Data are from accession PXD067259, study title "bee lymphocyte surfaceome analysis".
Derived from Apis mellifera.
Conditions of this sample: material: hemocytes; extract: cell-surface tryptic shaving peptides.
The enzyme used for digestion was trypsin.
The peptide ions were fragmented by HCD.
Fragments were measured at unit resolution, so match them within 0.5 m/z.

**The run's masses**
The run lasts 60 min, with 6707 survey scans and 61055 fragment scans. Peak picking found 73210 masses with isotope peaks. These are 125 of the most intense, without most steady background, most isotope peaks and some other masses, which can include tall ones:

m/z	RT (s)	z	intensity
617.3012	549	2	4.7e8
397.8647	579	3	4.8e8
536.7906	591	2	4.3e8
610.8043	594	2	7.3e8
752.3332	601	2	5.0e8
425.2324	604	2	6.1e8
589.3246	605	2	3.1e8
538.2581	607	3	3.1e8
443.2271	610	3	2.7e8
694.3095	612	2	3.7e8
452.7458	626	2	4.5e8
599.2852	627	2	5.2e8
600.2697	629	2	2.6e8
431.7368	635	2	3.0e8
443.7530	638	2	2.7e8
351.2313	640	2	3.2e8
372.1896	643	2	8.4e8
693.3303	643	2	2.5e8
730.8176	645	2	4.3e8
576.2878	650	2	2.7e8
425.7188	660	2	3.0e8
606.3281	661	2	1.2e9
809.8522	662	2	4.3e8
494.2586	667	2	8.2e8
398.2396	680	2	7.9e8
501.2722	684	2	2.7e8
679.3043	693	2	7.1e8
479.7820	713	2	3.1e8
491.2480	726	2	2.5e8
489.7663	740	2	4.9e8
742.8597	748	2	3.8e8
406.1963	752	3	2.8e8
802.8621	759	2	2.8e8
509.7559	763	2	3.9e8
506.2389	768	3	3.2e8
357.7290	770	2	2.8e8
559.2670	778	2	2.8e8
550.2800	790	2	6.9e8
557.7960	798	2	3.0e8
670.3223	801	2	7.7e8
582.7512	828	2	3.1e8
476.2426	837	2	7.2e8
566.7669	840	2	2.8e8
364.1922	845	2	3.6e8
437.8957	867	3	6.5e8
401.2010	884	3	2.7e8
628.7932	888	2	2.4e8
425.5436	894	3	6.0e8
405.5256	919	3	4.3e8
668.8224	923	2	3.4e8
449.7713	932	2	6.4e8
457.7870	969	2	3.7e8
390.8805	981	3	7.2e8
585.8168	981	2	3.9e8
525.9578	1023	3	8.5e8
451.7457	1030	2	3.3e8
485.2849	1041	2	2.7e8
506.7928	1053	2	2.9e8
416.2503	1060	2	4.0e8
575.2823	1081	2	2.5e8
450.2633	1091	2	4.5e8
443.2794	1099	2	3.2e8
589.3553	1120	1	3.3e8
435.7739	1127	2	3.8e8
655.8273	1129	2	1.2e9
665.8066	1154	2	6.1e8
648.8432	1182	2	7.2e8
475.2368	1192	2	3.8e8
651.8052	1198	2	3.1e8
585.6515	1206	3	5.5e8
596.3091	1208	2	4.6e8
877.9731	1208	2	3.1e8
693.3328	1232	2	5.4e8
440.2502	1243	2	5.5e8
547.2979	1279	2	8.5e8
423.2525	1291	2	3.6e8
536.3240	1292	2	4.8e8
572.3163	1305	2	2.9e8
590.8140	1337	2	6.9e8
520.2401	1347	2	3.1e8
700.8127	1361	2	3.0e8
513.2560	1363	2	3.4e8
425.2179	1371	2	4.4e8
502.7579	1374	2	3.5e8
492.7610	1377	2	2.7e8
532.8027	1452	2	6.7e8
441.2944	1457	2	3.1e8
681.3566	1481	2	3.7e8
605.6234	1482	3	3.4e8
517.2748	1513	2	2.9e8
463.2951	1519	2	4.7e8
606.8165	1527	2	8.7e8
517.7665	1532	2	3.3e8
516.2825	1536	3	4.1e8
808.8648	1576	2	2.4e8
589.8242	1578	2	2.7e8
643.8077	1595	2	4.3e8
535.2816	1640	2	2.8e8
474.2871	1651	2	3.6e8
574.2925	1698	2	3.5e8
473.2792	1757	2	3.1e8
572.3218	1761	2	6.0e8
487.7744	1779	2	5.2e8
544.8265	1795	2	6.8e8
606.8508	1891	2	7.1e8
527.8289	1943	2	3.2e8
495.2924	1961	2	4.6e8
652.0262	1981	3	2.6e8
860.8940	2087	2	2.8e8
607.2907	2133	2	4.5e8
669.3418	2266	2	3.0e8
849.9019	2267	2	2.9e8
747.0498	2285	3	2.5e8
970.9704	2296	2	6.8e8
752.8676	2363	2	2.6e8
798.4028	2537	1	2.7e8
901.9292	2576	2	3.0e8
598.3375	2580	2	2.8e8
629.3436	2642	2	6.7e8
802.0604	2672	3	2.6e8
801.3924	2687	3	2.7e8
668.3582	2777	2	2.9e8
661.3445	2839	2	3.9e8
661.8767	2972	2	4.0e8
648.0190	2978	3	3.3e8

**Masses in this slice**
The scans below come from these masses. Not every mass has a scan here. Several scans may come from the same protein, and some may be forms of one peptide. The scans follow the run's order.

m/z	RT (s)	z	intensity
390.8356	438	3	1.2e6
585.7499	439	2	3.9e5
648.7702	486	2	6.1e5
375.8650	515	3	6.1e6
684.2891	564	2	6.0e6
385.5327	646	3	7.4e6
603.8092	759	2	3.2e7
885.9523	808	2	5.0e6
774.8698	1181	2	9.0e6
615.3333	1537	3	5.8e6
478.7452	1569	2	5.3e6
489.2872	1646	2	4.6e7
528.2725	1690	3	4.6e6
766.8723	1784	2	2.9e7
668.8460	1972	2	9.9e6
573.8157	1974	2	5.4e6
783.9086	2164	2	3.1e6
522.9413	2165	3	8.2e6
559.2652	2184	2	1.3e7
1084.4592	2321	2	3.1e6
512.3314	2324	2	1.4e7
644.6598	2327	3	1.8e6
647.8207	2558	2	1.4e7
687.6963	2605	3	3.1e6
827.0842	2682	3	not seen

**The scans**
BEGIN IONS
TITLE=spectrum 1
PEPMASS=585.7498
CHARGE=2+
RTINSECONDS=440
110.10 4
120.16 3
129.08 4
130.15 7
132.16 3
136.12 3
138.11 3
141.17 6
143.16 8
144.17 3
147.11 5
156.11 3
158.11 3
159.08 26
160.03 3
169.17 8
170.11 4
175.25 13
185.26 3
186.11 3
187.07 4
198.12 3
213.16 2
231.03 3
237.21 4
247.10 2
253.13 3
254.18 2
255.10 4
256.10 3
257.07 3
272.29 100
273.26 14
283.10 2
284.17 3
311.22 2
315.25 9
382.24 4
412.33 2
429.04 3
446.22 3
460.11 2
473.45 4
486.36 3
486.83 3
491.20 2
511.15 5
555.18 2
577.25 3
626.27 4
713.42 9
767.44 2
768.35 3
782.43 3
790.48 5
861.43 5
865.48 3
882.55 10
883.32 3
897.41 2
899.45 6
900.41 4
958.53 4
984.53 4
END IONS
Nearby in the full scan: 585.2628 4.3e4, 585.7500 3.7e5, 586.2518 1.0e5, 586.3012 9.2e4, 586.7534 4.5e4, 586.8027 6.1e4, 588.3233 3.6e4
Assigned peaks: 175.25 (y1); 272.29 (y2); 782.43 (y7); 897.41 (y8); 984.53 (y9); 446.22 (b4); 899.45 (b8); 767.44 (b7-NH3); 882.55 (b8-NH3); 110.10 (H immonium); 900.41 (b8 iso1)
Likeliest peptide: WSDGSNHDPR (fairly high, 95%)
From: Procollagen-lysine,2-oxoglutarate 5-dioxygenase 3 isoform X1 (LOC100578909, A0A7M7GWX8)

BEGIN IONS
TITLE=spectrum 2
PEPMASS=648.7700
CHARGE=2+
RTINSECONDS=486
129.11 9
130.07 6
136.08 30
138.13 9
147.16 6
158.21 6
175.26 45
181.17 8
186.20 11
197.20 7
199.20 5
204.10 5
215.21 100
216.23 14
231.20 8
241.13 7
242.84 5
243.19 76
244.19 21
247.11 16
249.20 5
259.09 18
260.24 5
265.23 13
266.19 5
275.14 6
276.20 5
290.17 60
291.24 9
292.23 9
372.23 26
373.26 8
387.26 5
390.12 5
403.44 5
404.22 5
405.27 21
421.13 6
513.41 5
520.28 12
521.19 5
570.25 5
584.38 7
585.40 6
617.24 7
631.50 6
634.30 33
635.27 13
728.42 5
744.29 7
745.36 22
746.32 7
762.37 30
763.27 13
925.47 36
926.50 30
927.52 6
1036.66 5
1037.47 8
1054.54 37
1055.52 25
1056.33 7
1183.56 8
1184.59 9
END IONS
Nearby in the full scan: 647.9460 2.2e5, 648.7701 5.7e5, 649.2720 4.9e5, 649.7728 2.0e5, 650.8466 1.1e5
Assigned peaks: 175.26 (y1); 290.17 (y2); 405.27 (y3); 520.28 (y4); 634.30 (y5); 762.37 (y6); 925.47 (y7); 1054.54 (y8); 1183.56 (y9); 243.19 (b2); 372.23 (b3); 158.21 (y1-NH3); 387.26 (y3-H2O); 617.24 (y5-NH3); 744.29 (y6-H2O); 745.36 (y6-NH3); 1037.47 (y8-NH3); 215.21 (a2); 136.08 (Y immonium); 373.26 (b3 iso1); 521.19 (y4 iso1); 635.27 (y5 iso1); 746.32 (y6-NH3 iso1); 763.27 (y6 iso1); 1055.52 (y8 iso1)
Likeliest peptide: LEEYQNDDDR (high, 99%)
From: Procollagen-lysine,2-oxoglutarate 5-dioxygenase 3 isoform X1 (LOC100578909, A0A7M7GWX8)

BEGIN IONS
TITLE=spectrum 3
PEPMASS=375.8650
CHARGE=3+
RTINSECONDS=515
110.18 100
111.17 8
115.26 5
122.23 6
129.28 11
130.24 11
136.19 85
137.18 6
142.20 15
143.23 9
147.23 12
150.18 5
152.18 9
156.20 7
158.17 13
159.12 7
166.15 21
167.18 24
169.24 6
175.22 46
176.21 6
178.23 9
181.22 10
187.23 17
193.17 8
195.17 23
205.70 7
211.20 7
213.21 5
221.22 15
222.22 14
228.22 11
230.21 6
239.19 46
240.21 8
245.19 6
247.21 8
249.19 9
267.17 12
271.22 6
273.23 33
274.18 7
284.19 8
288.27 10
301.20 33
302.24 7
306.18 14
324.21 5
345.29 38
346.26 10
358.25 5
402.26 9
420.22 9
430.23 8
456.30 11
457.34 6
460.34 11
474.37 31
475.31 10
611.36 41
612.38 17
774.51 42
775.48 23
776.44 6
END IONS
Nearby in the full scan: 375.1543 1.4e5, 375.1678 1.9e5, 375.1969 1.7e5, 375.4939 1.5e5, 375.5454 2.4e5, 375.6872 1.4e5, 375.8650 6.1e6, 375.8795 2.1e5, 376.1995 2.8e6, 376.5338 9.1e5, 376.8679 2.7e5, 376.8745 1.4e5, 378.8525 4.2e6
Assigned peaks: 175.22 (y1); 288.27 (y2); 345.29 (y3); 474.37 (y4); 611.36 (y5); 306.18 (y5++); 774.51 (y6); 158.17 (y1-NH3); 271.22 (y2-NH3); 249.19 (b4-H2O++); 187.23 (a2); 324.21 (a3); 456.30 (y7++ or y4-H2O); 110.18 (H immonium); 136.19 (Y immonium); 475.31 (y4 iso1); 612.38 (y5 iso1); 775.48 (y6 iso1)
Likeliest peptide: LTHYHEGLR (high, 99%)
From: Procollagen-lysine,2-oxoglutarate 5-dioxygenase 3 isoform X1 (LOC100578909, A0A7M7GWX8)

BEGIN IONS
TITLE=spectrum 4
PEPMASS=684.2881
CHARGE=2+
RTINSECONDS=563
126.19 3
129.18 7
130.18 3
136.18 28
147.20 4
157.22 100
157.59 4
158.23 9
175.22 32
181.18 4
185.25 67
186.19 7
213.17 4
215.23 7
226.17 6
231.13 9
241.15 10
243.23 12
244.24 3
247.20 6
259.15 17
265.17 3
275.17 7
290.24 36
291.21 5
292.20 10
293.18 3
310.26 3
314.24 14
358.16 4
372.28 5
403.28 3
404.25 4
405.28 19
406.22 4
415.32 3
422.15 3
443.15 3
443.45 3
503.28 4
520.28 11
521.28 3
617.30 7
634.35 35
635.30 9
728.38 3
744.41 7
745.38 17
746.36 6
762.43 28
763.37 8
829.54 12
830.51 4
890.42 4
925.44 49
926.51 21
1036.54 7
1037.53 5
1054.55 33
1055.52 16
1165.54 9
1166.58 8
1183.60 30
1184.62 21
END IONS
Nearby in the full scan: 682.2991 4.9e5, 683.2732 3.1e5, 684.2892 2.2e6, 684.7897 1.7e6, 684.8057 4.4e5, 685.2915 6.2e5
Relative to scan 2, the neutral mass is about 71.04 Da heavier. Shared peaks include scan 2's y2, y3, y4, y5, y6, y7, y8 and y9. Shifted by that mass: that scan's b2 to 314.24 (b3 here), b3 to 443.45 (b4 here).
Assigned peaks: 175.22 (y1); 290.24 (y2); 405.28 (y3); 520.28 (y4); 634.35 (y5); 762.43 (y6); 925.44 (y7); 1054.55 (y8); 1183.60 (y9); 185.25 (b2); 314.24 (b3); 443.45 (b4); 503.28 (y4-NH3); 617.30 (y5-NH3); 744.41 (y6-H2O); 745.38 (y6-NH3); 1036.54 (y8-H2O); 415.32 (a4); 157.22 (a2 or y1-H2O); 1165.54 (y9-H2O or a10); 136.18 (Y immonium); 406.22 (y3 iso1); 521.28 (y4 iso1); 635.30 (y5 iso1); 746.36 (y6-NH3 iso1); 763.37 (y6 iso1); 926.51 (y7 iso1); 1055.52 (y8 iso1); 1184.62 (y9 iso1)
Likeliest peptide: ALEEYQNDDDR (high, 99%)
From: Procollagen-lysine,2-oxoglutarate 5-dioxygenase 3 isoform X1 (LOC100578909, A0A7M7GWX8)

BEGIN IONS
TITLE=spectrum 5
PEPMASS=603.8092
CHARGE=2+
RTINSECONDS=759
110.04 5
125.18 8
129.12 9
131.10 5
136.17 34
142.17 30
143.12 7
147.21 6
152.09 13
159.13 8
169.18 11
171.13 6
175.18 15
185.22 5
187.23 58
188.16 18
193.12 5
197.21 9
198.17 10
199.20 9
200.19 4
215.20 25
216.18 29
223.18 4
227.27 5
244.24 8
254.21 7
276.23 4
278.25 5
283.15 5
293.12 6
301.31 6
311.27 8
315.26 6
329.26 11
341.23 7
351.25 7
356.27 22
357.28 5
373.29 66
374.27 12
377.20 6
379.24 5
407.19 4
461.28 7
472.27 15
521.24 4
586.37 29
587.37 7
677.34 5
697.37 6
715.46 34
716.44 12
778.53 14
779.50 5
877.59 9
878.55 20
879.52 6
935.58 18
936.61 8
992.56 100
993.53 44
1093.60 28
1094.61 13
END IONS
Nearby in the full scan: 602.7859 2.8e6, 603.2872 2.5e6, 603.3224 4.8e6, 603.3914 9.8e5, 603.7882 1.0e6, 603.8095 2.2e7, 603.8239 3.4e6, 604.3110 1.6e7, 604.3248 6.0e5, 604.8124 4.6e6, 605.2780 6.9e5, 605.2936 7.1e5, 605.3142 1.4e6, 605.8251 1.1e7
Assigned peaks: 175.18 (y1); 276.23 (y2); 373.29 (y3); 472.27 (y4); 586.37 (y5); 715.46 (y6); 878.55 (y7); 935.58 (y8); 992.56 (y9); 1093.60 (y10); 215.20 (b2); 329.26 (b4); 356.27 (y3-NH3); 697.37 (y6-H2O); 197.21 (b2-H2O); 198.17 (b2-NH3); 254.21 (b3-H2O); 311.27 (b4-H2O); 187.23 (a2); 244.24 (a3); 301.31 (a4); 136.17 (Y immonium); 357.28 (y3-NH3 iso1); 374.27 (y3 iso1); 587.37 (y5 iso1); 716.44 (y6 iso1); 879.52 (y7 iso1); 936.61 (y8 iso1); 993.53 (y9 iso1); 1094.61 (y10 iso1)
Likeliest peptide: LTGGYENVPTR (high, 99%)
From: Procollagen-lysine,2-oxoglutarate 5-dioxygenase 3 isoform X1 (LOC100578909, A0A7M7GWX8)

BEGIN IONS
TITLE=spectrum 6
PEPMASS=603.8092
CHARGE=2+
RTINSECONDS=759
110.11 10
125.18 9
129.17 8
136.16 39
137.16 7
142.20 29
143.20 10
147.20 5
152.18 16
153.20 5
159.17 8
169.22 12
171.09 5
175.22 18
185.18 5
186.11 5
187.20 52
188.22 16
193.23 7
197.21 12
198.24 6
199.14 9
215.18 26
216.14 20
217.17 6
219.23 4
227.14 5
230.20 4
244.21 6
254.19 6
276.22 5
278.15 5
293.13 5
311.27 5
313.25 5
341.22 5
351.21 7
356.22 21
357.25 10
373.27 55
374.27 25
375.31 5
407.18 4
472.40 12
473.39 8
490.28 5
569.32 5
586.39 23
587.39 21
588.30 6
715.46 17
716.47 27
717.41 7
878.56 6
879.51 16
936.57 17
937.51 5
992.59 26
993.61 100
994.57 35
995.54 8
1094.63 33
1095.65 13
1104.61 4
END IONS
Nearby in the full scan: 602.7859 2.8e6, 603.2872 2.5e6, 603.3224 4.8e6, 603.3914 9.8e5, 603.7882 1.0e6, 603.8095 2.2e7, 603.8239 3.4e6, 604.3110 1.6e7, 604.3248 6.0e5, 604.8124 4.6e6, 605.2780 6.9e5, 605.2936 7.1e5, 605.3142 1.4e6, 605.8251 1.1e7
Same precursor as scan 5 and at about the same time. The peaks in common include that scan's y1, y2, y3, y4, y5, y6, y7 and y9.
Assigned peaks: 175.22 (y1); 276.22 (y2); 373.27 (y3); 472.40 (y4); 586.39 (y5); 715.46 (y6); 878.56 (y7); 992.59 (y9); 215.18 (b2); 356.22 (y3-NH3); 569.32 (y5-NH3); 197.21 (b2-H2O); 254.19 (b3-H2O); 311.27 (b4-H2O); 187.20 (a2); 244.21 (a3); 136.16 (Y immonium)
Likeliest peptide: LTGGYENVPTR (high, 99%)
From: Procollagen-lysine,2-oxoglutarate 5-dioxygenase 3 isoform X1 (LOC100578909, A0A7M7GWX8)

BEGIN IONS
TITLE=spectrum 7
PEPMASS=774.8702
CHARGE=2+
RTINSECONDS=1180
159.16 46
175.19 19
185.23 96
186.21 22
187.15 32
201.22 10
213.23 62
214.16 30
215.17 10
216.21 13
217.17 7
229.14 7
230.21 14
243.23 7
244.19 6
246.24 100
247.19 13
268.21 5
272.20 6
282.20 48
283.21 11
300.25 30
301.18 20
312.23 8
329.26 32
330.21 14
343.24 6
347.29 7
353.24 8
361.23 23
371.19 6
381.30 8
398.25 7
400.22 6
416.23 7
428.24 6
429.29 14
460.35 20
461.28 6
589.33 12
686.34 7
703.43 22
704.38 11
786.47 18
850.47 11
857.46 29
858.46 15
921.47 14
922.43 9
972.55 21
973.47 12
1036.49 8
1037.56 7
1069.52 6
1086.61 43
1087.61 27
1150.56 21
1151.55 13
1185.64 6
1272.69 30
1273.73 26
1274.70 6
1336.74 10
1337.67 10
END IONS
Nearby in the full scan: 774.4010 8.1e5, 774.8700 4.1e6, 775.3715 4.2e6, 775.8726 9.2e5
Assigned peaks: 175.19 (y1); 246.24 (y2); 361.23 (y3); 460.35 (y4); 589.33 (y5); 703.43 (y6); 850.47 (y7); 921.47 (y8); 1036.49 (y9); 1150.56 (y10); 1336.74 (y12); 213.23 (b2); 300.25 (b3); 229.14 (y2-NH3); 343.24 (y3-H2O); 686.34 (y6-NH3); 282.20 (b3-H2O); 381.30 (b4-H2O); 185.23 (a2); 272.20 (a3); 371.19 (a4); 704.38 (y6 iso1); 922.43 (y8 iso1); 1151.55 (y10 iso1); 1337.67 (y12 iso1)
Likeliest peptide: LVSVNDAM(ox)NEVDAR (high, 99%)
From: Procollagen-lysine,2-oxoglutarate 5-dioxygenase 3 isoform X1 (LOC100578909, A0A7M7GWX8)

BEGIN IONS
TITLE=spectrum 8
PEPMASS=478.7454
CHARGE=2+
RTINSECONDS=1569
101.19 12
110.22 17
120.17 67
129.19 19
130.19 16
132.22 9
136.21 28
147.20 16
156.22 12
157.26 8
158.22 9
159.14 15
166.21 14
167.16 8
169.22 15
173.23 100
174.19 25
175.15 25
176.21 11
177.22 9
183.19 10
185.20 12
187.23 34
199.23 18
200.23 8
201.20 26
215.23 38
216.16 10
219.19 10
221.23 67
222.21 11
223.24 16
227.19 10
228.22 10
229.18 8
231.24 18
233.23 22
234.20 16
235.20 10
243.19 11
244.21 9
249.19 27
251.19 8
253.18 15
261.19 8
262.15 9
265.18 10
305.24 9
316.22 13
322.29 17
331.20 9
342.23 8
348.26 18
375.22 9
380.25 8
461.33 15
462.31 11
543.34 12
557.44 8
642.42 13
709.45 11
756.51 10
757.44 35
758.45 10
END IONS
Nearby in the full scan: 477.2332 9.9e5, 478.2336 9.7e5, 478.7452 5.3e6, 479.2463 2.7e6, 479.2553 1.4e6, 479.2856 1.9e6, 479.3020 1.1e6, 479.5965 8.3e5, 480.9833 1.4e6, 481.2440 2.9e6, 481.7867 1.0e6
Assigned peaks: nothing assigned
Likeliest peptide: no confident match

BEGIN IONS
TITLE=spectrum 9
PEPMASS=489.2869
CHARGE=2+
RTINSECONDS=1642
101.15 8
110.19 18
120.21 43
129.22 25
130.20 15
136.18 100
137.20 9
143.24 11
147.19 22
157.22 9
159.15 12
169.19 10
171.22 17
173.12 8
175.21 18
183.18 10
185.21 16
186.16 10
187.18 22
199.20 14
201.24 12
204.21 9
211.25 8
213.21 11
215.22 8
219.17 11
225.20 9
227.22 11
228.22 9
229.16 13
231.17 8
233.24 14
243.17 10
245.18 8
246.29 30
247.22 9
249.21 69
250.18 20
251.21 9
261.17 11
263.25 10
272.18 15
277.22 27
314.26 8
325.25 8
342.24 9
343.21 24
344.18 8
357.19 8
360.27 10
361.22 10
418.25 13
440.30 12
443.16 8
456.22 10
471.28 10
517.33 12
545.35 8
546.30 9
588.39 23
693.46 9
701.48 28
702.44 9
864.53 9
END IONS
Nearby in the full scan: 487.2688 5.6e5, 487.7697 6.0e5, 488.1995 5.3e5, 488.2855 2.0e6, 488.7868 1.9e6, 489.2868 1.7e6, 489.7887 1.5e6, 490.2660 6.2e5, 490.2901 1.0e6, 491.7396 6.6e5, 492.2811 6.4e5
Assigned peaks: 147.19 (y1); 246.29 (y2); 361.22 (y3); 418.25 (y4); 517.33 (y5); 588.39 (y6); 701.48 (y7); 864.53 (y8); 277.22 (b2); 229.16 (y2-NH3); 343.21 (y3-H2O); 249.21 (a2); 136.18 (Y immonium); 702.44 (y7 iso1)
Likeliest peptide: LYLAVGDVK (high, 99%)
From: Procollagen-lysine,2-oxoglutarate 5-dioxygenase 3 isoform X1 (LOC100578909, A0A7M7GWX8)

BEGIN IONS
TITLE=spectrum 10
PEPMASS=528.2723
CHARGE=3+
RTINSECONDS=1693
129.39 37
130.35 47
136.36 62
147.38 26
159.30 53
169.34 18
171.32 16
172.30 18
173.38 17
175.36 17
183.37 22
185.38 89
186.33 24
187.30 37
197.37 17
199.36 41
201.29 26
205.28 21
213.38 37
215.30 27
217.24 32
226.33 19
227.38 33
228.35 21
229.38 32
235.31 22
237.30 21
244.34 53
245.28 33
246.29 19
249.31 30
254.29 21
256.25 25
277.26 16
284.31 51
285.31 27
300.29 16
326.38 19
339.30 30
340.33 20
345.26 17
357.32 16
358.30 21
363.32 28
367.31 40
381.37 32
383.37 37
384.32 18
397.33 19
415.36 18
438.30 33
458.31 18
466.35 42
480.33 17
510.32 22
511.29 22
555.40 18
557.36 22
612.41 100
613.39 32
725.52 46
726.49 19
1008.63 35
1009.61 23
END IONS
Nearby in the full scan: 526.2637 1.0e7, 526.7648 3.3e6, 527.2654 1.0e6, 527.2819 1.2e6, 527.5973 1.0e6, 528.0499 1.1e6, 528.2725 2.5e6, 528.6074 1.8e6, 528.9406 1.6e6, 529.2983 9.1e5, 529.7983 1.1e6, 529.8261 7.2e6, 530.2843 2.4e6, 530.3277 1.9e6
Assigned peaks: 246.29 (y2); 383.37 (y3); 555.40 (y5); 612.41 (y6); 725.52 (y7); 363.32 (y7++); 1008.63 (y9); 213.38 (b2); 480.33 (y4-H2O); 557.36 (b6-H2O); 185.38 (a2); 159.30 (W immonium); 613.39 (y6 iso1); 726.49 (y7 iso1); 1009.61 (y9 iso1)
Likeliest peptide: VLGM(ox)GTPWLGGDHVK (high, 99%)
From: Procollagen-lysine,2-oxoglutarate 5-dioxygenase 3 isoform X1 (LOC100578909, A0A7M7GWX8)

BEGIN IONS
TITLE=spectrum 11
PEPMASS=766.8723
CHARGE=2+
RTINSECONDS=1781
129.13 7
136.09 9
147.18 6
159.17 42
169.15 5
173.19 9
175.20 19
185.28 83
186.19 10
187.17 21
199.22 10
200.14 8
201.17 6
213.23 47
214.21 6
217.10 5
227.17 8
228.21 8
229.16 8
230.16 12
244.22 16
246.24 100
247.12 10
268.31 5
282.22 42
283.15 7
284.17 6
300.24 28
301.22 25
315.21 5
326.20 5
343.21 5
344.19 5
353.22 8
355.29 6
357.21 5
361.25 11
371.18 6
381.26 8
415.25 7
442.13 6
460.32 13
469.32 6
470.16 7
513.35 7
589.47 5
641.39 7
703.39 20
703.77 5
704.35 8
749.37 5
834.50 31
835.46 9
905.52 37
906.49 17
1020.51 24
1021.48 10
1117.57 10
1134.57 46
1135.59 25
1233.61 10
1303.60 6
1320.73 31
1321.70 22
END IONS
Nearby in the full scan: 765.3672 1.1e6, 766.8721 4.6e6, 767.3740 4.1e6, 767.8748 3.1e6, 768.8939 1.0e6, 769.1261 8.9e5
Compared with scan 7, this peptide measures about 16.00 Da lighter. Recurring here: that scan's b2, b3, y1, y2, y3, y4, y5 and y6. Moved by the same mass: scan 7's y7 to 834.50, y8 to 905.52, y9 to 1020.51, y10 to 1134.57, y12 to 1320.73.
Assigned peaks: 175.20 (y1); 246.24 (y2); 361.25 (y3); 460.32 (y4); 589.47 (y5); 703.39 (y6); 834.50 (y7); 905.52 (y8); 1020.51 (y9); 1134.57 (y10); 1233.61 (y11); 1320.73 (y12); 213.23 (b2); 300.24 (b3); 513.35 (b5); 228.21 (y2-H2O); 343.21 (y3-H2O); 344.19 (y3-NH3); 1117.57 (y10-NH3); 1303.60 (y12-NH3); 282.22 (b3-H2O); 381.26 (b4-H2O); 185.28 (a2); 835.46 (y7 iso1); 906.49 (y8 iso1); 1021.48 (y9 iso1); 1135.59 (y10 iso1); 1321.70 (y12 iso1)
Likeliest peptide: LVSVNDAMNEVDAR (high, 99%)
From: Procollagen-lysine,2-oxoglutarate 5-dioxygenase 3 isoform X1 (LOC100578909, A0A7M7GWX8)

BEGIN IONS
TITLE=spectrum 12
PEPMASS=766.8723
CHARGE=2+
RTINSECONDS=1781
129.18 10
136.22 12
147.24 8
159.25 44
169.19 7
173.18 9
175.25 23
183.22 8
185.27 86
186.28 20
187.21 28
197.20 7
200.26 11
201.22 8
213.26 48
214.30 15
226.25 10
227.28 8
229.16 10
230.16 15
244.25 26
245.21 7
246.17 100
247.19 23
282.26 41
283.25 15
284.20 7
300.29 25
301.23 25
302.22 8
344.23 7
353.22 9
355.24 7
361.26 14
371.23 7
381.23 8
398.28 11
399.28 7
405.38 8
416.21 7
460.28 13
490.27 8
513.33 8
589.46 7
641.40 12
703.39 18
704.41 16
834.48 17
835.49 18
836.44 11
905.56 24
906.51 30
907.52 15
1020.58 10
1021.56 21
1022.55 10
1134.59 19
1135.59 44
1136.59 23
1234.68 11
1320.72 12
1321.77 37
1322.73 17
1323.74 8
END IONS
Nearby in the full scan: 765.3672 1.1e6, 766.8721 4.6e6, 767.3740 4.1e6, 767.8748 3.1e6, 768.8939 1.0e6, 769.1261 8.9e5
Same precursor as scan 11 and at about the same time. Shared peaks include scan 11's y4, y5, y6, y7, y8, y9, y10 and y12.
Assigned peaks: 175.25 (y1); 246.17 (y2); 361.26 (y3); 460.28 (y4); 589.46 (y5); 703.39 (y6); 834.48 (y7); 905.56 (y8); 1020.58 (y9); 1134.59 (y10); 1320.72 (y12); 213.26 (b2); 300.29 (b3); 513.33 (b5); 229.16 (y2-NH3); 344.23 (y3-NH3); 282.26 (b3-H2O); 381.23 (b4-H2O); 185.27 (a2); 371.23 (a4)
Likeliest peptide: LVSVNDAMNEVDAR (high, 99%)
From: Procollagen-lysine,2-oxoglutarate 5-dioxygenase 3 isoform X1 (LOC100578909, A0A7M7GWX8)

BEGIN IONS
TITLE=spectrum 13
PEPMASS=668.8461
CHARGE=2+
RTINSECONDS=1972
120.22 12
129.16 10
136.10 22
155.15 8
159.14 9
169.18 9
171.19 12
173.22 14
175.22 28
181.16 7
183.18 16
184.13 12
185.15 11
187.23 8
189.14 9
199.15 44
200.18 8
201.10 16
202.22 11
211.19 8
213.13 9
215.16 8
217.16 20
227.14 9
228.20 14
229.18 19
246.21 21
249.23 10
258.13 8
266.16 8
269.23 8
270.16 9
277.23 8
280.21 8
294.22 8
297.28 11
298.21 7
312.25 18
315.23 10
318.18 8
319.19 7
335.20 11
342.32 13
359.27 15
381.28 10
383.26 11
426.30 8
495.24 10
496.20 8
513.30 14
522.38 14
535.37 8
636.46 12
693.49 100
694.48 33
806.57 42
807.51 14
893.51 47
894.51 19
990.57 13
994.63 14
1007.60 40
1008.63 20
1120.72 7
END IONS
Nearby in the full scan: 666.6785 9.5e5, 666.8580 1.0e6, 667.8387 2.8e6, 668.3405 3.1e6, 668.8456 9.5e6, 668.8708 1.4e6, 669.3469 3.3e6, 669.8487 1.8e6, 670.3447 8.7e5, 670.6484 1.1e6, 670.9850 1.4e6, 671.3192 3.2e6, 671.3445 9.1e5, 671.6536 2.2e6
Assigned peaks: 175.22 (y1); 246.21 (y2); 359.27 (y3); 522.38 (y4); 636.46 (y5); 693.49 (y6); 806.57 (y7); 893.51 (y8); 1007.60 (y9); 1120.72 (y10); 217.16 (b2); 228.20 (y2-H2O); 229.18 (y2-NH3); 342.32 (y3-NH3); 990.57 (y9-NH3); 199.15 (b2-H2O); 312.25 (b3-H2O); 426.30 (b4-H2O); 513.30 (b5-H2O); 189.14 (a2); 136.10 (Y immonium); 694.48 (y6 iso1); 807.51 (y7 iso1); 894.51 (y8 iso1); 1008.63 (y9 iso1)
Likeliest peptide: ESLNSLGNYLAR (high, 99%)
From: Procollagen-lysine,2-oxoglutarate 5-dioxygenase 3 isoform X1 (LOC100578909, A0A7M7GWX8)

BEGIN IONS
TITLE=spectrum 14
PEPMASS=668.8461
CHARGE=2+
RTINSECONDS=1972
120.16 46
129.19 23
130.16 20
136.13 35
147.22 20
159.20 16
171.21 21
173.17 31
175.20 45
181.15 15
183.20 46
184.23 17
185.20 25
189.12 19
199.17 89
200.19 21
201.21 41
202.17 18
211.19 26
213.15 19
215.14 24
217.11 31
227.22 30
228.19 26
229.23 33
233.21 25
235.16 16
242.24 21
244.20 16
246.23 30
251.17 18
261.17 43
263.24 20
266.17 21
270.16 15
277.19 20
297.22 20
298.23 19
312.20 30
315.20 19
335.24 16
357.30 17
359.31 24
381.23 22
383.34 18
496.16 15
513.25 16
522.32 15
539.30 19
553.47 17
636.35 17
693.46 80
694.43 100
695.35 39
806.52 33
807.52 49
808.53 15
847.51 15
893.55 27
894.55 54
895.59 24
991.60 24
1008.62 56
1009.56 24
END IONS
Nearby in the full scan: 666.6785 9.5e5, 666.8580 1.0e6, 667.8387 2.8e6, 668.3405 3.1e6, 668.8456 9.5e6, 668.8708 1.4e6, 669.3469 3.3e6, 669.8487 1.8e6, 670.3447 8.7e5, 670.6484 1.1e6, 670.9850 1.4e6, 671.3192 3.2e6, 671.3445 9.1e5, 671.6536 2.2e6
Same precursor as scan 13 and at about the same time. Recurring here: that scan's y1, y2, y3, y4, y5, y6, y7 and y8.
Assigned peaks: 175.20 (y1); 246.23 (y2); 359.31 (y3); 522.32 (y4); 636.35 (y5); 693.46 (y6); 806.52 (y7); 893.55 (y8); 217.11 (b2); 229.23 (y2-NH3); 199.17 (b2-H2O); 312.20 (b3-H2O); 513.25 (b5-H2O); 189.12 (a2); 136.13 (Y immonium)
Likeliest peptide: ESLNSLGNYLAR (high, 99%)
From: Procollagen-lysine,2-oxoglutarate 5-dioxygenase 3 isoform X1 (LOC100578909, A0A7M7GWX8)

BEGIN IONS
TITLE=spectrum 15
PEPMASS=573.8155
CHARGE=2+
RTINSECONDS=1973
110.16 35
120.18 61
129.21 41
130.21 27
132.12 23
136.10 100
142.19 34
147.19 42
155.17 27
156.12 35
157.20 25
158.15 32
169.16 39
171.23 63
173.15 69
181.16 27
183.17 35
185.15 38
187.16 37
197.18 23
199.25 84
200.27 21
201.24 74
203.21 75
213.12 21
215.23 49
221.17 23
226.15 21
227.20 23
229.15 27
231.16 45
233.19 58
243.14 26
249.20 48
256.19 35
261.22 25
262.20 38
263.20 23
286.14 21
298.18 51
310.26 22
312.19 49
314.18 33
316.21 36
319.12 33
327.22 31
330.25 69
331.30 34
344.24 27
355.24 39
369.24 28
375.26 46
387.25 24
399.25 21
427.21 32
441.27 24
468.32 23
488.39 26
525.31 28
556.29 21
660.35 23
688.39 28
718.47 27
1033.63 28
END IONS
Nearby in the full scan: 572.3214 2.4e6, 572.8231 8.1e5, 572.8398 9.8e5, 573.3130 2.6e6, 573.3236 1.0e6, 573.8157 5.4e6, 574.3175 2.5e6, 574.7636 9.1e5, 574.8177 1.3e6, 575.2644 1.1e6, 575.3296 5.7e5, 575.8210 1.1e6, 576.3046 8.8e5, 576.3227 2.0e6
Assigned peaks: 147.19 (y1); 262.20 (y2); 375.26 (y3); 488.39 (y4); 718.47 (y6); 1033.63 (y9); 201.24 (b2); 316.21 (b3); 129.21 (y1-H2O); 183.17 (b2-H2O); 298.18 (b3-H2O); 173.15 (a2)
Likeliest peptide: LSDLTEIIDK (high, 99%)
From: Procollagen-lysine,2-oxoglutarate 5-dioxygenase 3 isoform X1 (LOC100578909, A0A7M7GWX8)

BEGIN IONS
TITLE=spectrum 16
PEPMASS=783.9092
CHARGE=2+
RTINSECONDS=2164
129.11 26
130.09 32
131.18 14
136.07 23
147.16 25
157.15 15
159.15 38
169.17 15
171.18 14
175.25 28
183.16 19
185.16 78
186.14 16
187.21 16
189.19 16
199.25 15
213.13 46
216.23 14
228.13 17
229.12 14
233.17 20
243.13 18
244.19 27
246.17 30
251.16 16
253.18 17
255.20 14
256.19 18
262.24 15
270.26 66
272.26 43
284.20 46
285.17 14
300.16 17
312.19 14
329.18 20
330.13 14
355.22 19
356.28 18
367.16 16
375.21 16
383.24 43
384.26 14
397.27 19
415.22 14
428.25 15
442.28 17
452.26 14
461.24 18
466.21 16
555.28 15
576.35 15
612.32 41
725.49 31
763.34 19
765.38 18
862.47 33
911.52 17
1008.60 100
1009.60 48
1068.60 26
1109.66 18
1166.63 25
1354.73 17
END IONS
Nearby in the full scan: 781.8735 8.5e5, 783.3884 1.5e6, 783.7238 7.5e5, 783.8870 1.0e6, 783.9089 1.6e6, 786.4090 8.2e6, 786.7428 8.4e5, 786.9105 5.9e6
Relative to scan 10, this peptide measures about 15.99 Da lighter. The peaks in common include that scan's b2, y2, y3, y5, y6, y7 and y9.
Assigned peaks: 147.16 (y1); 246.17 (y2); 383.24 (y3); 555.28 (y5); 612.32 (y6); 725.49 (y7); 911.52 (y8); 1008.60 (y9); 1109.66 (y10); 1166.63 (y11); 1354.73 (y13); 213.13 (b2); 270.26 (b3); 129.11 (y1-H2O); 130.09 (y1-NH3); 228.13 (y2-H2O); 185.16 (a2); 159.15 (W immonium); 384.26 (y3 iso1); 1009.60 (y9 iso1)
Likeliest peptide: VLGMGTPWLGGDHVK (high, 99%)
From: Procollagen-lysine,2-oxoglutarate 5-dioxygenase 3 isoform X1 (LOC100578909, A0A7M7GWX8)

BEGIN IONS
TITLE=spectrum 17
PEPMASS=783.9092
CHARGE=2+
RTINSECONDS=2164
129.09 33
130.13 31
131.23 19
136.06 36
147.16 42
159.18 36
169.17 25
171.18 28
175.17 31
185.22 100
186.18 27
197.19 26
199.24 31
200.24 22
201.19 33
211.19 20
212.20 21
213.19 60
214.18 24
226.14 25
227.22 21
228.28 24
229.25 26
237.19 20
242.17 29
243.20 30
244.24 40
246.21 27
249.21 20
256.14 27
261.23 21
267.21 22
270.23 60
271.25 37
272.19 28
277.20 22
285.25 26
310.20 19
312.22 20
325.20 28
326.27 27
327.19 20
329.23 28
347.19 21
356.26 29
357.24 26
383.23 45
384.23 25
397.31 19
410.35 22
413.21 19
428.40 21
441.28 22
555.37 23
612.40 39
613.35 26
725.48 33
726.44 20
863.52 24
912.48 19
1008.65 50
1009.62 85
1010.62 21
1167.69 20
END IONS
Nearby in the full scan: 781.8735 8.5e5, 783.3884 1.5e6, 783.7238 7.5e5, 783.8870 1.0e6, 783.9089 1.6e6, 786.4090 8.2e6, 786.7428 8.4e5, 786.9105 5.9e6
The same precursor as scan 16 and at about the same time. The peaks in common include scan 16's b3, y1, y2, y3, y5, y6, y7 and y9.
Assigned peaks: 147.16 (y1); 246.21 (y2); 383.23 (y3); 555.37 (y5); 612.40 (y6); 725.48 (y7); 1008.65 (y9); 213.19 (b2); 270.23 (b3); 129.09 (y1-H2O); 228.28 (y2-H2O); 229.25 (y2-NH3); 185.22 (a2); 242.17 (a3); 159.18 (W immonium); 726.44 (y7 iso1)
Likeliest peptide: VLGMGTPWLGGDHVK (high, 99%)
From: Procollagen-lysine,2-oxoglutarate 5-dioxygenase 3 isoform X1 (LOC100578909, A0A7M7GWX8)

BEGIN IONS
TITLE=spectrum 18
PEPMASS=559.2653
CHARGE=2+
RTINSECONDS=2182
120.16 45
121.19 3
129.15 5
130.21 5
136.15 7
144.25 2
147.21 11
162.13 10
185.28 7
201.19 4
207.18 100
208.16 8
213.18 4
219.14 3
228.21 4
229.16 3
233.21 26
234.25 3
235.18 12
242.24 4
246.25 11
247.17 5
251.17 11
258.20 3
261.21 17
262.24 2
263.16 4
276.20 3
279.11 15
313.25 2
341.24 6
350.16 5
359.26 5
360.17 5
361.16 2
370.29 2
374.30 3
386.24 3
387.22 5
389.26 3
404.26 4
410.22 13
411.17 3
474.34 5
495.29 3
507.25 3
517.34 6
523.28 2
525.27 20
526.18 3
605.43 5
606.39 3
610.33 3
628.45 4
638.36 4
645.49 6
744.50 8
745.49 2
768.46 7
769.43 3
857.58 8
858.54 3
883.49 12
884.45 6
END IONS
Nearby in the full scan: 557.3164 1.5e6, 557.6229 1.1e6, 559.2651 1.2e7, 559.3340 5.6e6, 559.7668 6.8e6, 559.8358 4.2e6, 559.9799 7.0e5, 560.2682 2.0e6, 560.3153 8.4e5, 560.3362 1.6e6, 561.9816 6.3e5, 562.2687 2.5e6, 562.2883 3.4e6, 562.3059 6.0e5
Assigned peaks: 147.21 (y1); 246.25 (y2); 359.26 (y3); 474.34 (y4); 605.43 (y5); 768.46 (y6); 883.49 (y7); 235.18 (b2); 350.16 (b3); 129.15 (y1-H2O); 228.21 (y2-H2O); 495.29 (b4-H2O); 207.18 (a2); 120.16 (F immonium); 136.15 (Y immonium); 606.39 (y5 iso1); 769.43 (y6 iso1); 884.45 (y7 iso1)
Likeliest peptide: SFDYMDIVK (high, 99%)
From: Procollagen-lysine,2-oxoglutarate 5-dioxygenase 3 isoform X1 (LOC100578909, A0A7M7GWX8)

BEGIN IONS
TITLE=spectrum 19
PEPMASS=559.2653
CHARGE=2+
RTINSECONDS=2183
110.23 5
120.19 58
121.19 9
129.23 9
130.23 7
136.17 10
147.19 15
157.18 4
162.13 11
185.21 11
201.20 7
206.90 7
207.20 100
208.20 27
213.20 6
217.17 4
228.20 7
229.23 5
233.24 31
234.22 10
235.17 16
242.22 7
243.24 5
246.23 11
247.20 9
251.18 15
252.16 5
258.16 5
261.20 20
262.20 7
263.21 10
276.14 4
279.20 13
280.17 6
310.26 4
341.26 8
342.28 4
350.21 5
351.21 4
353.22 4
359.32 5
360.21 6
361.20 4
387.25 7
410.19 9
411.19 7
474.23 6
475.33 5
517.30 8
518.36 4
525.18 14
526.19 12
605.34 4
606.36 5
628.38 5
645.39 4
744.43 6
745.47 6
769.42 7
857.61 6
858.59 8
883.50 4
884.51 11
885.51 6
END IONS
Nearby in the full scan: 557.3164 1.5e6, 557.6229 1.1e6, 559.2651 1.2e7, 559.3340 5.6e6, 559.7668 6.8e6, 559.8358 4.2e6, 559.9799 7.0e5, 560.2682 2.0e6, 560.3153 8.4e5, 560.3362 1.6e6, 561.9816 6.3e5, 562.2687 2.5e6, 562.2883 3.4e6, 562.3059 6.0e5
The same precursor as scan 18 and at about the same time. Shared peaks include scan 18's b2, b3, y1, y2, y3, y4, y5 and y7.
Assigned peaks: 147.19 (y1); 246.23 (y2); 359.32 (y3); 474.23 (y4); 605.34 (y5); 883.50 (y7); 235.17 (b2); 350.21 (b3); 129.23 (y1-H2O); 228.20 (y2-H2O); 341.26 (y3-H2O); 217.17 (b2-H2O); 207.20 (a2); 120.19 (F immonium); 136.17 (Y immonium)
Likeliest peptide: SFDYMDIVK (high, 99%)
From: Procollagen-lysine,2-oxoglutarate 5-dioxygenase 3 isoform X1 (LOC100578909, A0A7M7GWX8)

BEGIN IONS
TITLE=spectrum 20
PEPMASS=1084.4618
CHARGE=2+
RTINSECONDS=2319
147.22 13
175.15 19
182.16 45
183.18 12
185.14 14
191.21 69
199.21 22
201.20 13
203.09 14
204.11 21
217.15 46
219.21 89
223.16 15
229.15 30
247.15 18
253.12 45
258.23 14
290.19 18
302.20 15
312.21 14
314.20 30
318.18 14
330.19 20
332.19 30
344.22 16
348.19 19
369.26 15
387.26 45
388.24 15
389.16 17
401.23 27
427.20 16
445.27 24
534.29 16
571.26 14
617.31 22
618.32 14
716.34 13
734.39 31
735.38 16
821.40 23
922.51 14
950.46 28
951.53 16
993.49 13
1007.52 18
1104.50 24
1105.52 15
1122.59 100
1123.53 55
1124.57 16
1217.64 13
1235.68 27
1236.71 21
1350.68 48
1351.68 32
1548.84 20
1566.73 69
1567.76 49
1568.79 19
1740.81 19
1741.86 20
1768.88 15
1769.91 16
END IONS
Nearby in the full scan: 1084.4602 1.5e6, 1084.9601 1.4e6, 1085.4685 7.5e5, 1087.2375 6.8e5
Assigned peaks: 182.16 (y1); 253.12 (y2); 387.26 (b3); 571.26 (b5); 734.39 (b6); 821.40 (b7); 950.46 (b8); 1007.52 (b9); 1122.59 (b10); 1235.68 (b11); 1350.68 (b12); 1566.73 (b14); 1768.88 (b16); 369.26 (b3-H2O); 716.34 (b6-H2O); 1104.50 (b10-H2O); 1217.64 (b11-H2O); 203.09 (a2); 922.51 (a8); 1740.81 (a16); 388.24 (b3 iso1); 735.38 (b6 iso1); 951.53 (b8 iso1); 1123.53 (b10 iso1); 1236.71 (b11 iso1); 1351.68 (b12 iso1); 1567.76 (b14 iso1); 1769.91 (b16 iso1)
Likeliest peptide: ETRPSYSEGDLDTDMAFAY (high, 99%)
From: Procollagen-lysine,2-oxoglutarate 5-dioxygenase 3 isoform X1 (LOC100578909, A0A7M7GWX8)

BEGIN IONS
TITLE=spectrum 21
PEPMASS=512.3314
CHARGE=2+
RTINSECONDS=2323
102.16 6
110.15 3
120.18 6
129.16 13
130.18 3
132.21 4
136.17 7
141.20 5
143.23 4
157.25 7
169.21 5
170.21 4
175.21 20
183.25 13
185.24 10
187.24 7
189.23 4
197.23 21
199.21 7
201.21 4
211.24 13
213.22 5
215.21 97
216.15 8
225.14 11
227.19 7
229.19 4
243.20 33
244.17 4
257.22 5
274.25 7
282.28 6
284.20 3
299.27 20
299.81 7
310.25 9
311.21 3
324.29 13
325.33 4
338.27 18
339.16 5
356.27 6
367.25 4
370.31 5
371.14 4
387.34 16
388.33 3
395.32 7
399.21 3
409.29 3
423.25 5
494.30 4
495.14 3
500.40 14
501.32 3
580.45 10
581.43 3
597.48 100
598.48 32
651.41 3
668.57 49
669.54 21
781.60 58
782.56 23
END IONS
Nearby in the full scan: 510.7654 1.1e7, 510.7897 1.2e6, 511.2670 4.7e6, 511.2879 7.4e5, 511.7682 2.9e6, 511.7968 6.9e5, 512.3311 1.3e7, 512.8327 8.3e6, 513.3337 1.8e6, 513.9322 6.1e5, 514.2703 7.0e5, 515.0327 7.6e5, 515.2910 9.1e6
Assigned peaks: 175.21 (y1); 274.25 (y2); 387.34 (y3); 500.40 (y4); 597.48 (y5); 299.27 (y5++); 668.57 (y6); 781.60 (y7); 243.20 (b2); 356.27 (b3); 157.25 (y1-H2O); 257.22 (y2-NH3); 370.31 (y3-NH3); 580.45 (y5-NH3); 225.14 (b2-H2O); 338.27 (b3-H2O); 409.29 (b4-H2O); 102.16 (a1); 215.21 (a2); 388.33 (y3 iso1); 501.32 (y4 iso1); 581.43 (y5-NH3 iso1); 598.48 (y5 iso1); 669.54 (y6 iso1); 782.56 (y7 iso1)
Likeliest peptide: EIIAPLLVR (high, 99%)
From: Procollagen-lysine,2-oxoglutarate 5-dioxygenase 3 isoform X1 (LOC100578909, A0A7M7GWX8)

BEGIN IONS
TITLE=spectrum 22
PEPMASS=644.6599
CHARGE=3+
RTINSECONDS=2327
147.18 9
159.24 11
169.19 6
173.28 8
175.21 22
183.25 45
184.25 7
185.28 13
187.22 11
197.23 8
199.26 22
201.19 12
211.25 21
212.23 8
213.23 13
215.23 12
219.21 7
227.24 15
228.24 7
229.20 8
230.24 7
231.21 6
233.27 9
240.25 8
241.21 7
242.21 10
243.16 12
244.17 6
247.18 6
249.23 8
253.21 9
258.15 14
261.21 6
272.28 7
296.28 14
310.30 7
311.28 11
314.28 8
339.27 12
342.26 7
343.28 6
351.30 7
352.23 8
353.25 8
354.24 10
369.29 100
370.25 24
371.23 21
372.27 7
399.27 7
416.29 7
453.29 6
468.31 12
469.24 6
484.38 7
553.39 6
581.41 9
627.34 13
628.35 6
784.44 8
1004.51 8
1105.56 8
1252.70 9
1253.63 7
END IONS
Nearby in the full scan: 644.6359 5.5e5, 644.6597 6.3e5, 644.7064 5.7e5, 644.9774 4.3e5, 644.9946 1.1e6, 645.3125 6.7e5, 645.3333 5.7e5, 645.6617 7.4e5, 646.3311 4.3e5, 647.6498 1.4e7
Assigned peaks: 175.21 (y1); 272.28 (y2); 369.29 (y3); 185.28 (y3++); 784.44 (y6); 1004.51 (y8); 1105.56 (y9); 1252.70 (y10); 211.25 (b2); 339.27 (b3); 468.31 (b4); 581.41 (b5); 351.30 (y3-H2O); 352.23 (y3-NH3); 183.25 (a2); 311.28 (a3 or y5++); 370.25 (y3 iso1); 1253.63 (y10 iso1)
Likeliest peptide: PLQELVFTGYYHDPPR (high, 99%)
From: Procollagen-lysine,2-oxoglutarate 5-dioxygenase 3 isoform X1 (LOC100578909, A0A7M7GWX8)

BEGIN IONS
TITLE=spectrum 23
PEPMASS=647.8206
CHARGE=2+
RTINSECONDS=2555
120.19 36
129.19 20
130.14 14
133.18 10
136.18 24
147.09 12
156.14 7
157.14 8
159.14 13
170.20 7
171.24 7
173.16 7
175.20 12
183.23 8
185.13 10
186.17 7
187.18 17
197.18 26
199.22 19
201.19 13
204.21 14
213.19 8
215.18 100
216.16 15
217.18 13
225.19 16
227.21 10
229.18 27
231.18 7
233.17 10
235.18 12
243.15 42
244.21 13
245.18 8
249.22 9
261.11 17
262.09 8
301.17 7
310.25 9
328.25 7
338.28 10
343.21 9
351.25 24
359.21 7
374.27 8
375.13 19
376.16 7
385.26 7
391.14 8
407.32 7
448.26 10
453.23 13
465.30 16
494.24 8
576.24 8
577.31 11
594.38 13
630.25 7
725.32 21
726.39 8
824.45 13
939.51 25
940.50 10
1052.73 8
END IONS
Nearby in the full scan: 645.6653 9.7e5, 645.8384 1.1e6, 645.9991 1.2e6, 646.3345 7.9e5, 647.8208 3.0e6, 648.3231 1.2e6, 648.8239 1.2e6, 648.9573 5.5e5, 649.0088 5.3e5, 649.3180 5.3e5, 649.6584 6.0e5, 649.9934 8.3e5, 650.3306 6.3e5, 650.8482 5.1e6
Assigned peaks: 147.09 (y1); 204.21 (y2); 351.25 (y3); 465.30 (y4); 594.38 (y5); 725.32 (y6); 824.45 (y7); 939.51 (y8); 243.15 (b2); 129.19 (y1-H2O); 187.18 (y2-NH3); 448.26 (y4-NH3); 577.31 (y5-NH3); 225.19 (b2-H2O); 338.28 (b3-H2O); 453.23 (b4-H2O); 215.18 (a2); 328.25 (a3); 120.19 (F immonium); 726.39 (y6 iso1); 940.50 (y8 iso1)
Likeliest peptide: ELIDVMENFGK (high, 99%)
From: Procollagen-lysine,2-oxoglutarate 5-dioxygenase 3 isoform X1 (LOC100578909, A0A7M7GWX8)

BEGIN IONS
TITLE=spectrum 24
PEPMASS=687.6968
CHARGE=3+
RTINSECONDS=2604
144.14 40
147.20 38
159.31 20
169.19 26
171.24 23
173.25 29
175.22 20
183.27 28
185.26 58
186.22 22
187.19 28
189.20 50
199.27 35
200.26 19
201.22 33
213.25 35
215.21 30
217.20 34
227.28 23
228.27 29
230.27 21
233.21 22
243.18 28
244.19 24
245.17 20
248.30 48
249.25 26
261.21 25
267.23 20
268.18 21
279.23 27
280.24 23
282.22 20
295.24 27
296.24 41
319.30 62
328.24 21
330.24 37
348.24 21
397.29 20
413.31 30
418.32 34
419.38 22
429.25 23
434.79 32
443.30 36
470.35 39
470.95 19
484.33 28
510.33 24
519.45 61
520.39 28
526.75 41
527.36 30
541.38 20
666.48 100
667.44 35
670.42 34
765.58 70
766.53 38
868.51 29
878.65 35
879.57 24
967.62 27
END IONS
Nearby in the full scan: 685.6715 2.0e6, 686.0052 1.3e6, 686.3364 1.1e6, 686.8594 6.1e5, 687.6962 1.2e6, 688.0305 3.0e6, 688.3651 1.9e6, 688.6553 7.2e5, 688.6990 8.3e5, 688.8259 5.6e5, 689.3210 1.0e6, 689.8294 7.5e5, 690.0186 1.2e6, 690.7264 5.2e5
Assigned peaks: 147.20 (y1); 248.30 (y2); 319.30 (y3); 418.32 (y4); 519.45 (y5); 666.48 (y6); 765.58 (y7); 878.65 (y8); 217.20 (b2); 230.27 (y2-H2O); 296.24 (b3-H2O); 189.20 (a2); 520.39 (y5 iso1); 667.44 (y6 iso1); 766.53 (y7 iso1); 879.57 (y8 iso1)
Likeliest peptide: DTPPSIDKDDVLVFTVATK (high, 99%)
From: Procollagen-lysine,2-oxoglutarate 5-dioxygenase 3 isoform X1 (LOC100578909, A0A7M7GWX8)

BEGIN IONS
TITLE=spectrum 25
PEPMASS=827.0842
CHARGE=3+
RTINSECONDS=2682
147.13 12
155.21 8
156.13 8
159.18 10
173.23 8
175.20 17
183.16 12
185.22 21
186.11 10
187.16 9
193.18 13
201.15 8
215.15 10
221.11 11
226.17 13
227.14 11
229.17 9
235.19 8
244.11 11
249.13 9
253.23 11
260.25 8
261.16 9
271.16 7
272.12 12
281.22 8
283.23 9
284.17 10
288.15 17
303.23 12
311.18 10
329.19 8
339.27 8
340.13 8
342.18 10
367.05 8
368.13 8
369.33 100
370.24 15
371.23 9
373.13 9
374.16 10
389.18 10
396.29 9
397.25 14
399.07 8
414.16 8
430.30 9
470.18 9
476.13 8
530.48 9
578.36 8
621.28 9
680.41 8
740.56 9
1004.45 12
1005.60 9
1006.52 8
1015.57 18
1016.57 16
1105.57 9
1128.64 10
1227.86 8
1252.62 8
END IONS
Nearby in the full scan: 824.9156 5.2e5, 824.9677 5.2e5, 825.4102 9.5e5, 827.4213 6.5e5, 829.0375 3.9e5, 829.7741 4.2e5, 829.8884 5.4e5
Relative to scan 22, the neutral mass is about 547.27 Da heavier. Shared peaks include that scan's y1, y2, y3, y3++, y8, y9 and y10. Moved by the same mass: that scan's b4 to 1015.57 (b8 here), b5 to 1128.64 (b9 here).
Assigned peaks: 175.20 (y1); 272.12 (y2); 369.33 (y3); 185.22 (y3++); 621.28 (y5); 311.18 (y5++); 1004.45 (y8); 1105.57 (y9); 1252.62 (y10); 1015.57 (b8); 1128.64 (b9); 1227.86 (b10); 374.16 (b3-H2O); 370.24 (y3 iso1); 1005.60 (y8 iso1)
Likeliest peptide: EYVRPLQELVFTGYYHDPPR (fairly high, 90%)
From: Procollagen-lysine,2-oxoglutarate 5-dioxygenase 3 isoform X1 (LOC100578909, A0A7M7GWX8)

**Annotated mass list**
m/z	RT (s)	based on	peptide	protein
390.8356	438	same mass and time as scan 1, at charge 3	WSDGSNHDPR	Procollagen-lysine,2-oxoglutarate 5-dioxygenase 3 isoform X1 (A0A7M7GWX8)
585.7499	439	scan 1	WSDGSNHDPR	Procollagen-lysine,2-oxoglutarate 5-dioxygenase 3 isoform X1 (A0A7M7GWX8)
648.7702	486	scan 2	LEEYQNDDDR	Procollagen-lysine,2-oxoglutarate 5-dioxygenase 3 isoform X1 (A0A7M7GWX8)
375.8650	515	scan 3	LTHYHEGLR	Procollagen-lysine,2-oxoglutarate 5-dioxygenase 3 isoform X1 (A0A7M7GWX8)
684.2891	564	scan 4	ALEEYQNDDDR	Procollagen-lysine,2-oxoglutarate 5-dioxygenase 3 isoform X1 (A0A7M7GWX8)
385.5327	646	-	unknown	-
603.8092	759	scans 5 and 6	LTGGYENVPTR	Procollagen-lysine,2-oxoglutarate 5-dioxygenase 3 isoform X1 (A0A7M7GWX8)
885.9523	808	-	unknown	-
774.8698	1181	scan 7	LVSVNDAM(ox)NEVDAR	Procollagen-lysine,2-oxoglutarate 5-dioxygenase 3 isoform X1 (A0A7M7GWX8)
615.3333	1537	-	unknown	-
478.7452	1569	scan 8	unknown	-
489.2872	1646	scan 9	LYLAVGDVK	Procollagen-lysine,2-oxoglutarate 5-dioxygenase 3 isoform X1 (A0A7M7GWX8)
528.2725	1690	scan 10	VLGM(ox)GTPWLGGDHVK	Procollagen-lysine,2-oxoglutarate 5-dioxygenase 3 isoform X1 (A0A7M7GWX8)
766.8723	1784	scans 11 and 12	LVSVNDAMNEVDAR	Procollagen-lysine,2-oxoglutarate 5-dioxygenase 3 isoform X1 (A0A7M7GWX8)
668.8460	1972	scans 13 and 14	ESLNSLGNYLAR	Procollagen-lysine,2-oxoglutarate 5-dioxygenase 3 isoform X1 (A0A7M7GWX8)
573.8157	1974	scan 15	LSDLTEIIDK	Procollagen-lysine,2-oxoglutarate 5-dioxygenase 3 isoform X1 (A0A7M7GWX8)
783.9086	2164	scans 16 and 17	VLGMGTPWLGGDHVK	Procollagen-lysine,2-oxoglutarate 5-dioxygenase 3 isoform X1 (A0A7M7GWX8)
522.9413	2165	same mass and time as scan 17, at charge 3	VLGMGTPWLGGDHVK	Procollagen-lysine,2-oxoglutarate 5-dioxygenase 3 isoform X1 (A0A7M7GWX8)
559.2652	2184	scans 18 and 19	SFDYMDIVK	Procollagen-lysine,2-oxoglutarate 5-dioxygenase 3 isoform X1 (A0A7M7GWX8)
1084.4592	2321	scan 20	ETRPSYSEGDLDTDMAFAY	Procollagen-lysine,2-oxoglutarate 5-dioxygenase 3 isoform X1 (A0A7M7GWX8)
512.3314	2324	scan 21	EIIAPLLVR	Procollagen-lysine,2-oxoglutarate 5-dioxygenase 3 isoform X1 (A0A7M7GWX8)
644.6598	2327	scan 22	PLQELVFTGYYHDPPR	Procollagen-lysine,2-oxoglutarate 5-dioxygenase 3 isoform X1 (A0A7M7GWX8)
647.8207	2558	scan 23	ELIDVMENFGK	Procollagen-lysine,2-oxoglutarate 5-dioxygenase 3 isoform X1 (A0A7M7GWX8)
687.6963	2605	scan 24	DTPPSIDKDDVLVFTVATK	Procollagen-lysine,2-oxoglutarate 5-dioxygenase 3 isoform X1 (A0A7M7GWX8)
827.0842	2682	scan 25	EYVRPLQELVFTGYYHDPPR	Procollagen-lysine,2-oxoglutarate 5-dioxygenase 3 isoform X1 (A0A7M7GWX8)

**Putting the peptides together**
- Scans 1, 2, 3, 4, 5, 6, 7, 9, 10, 11, 12, 13, 14, 15, 16, 17, 18, 19, 20, 21, 22, 23, 24 and 25: 17 peptides of Procollagen-lysine,2-oxoglutarate 5-dioxygenase 3 isoform X1 (LOC100578909, A0A7M7GWX8). These scans cover residues 23-41, 64-78, 93-103, 116-125, 219-227, 257-268, 358-371, 410-418, 439-447, 474-492, 576-607, 626-645 and 713-721 of its 736 residues.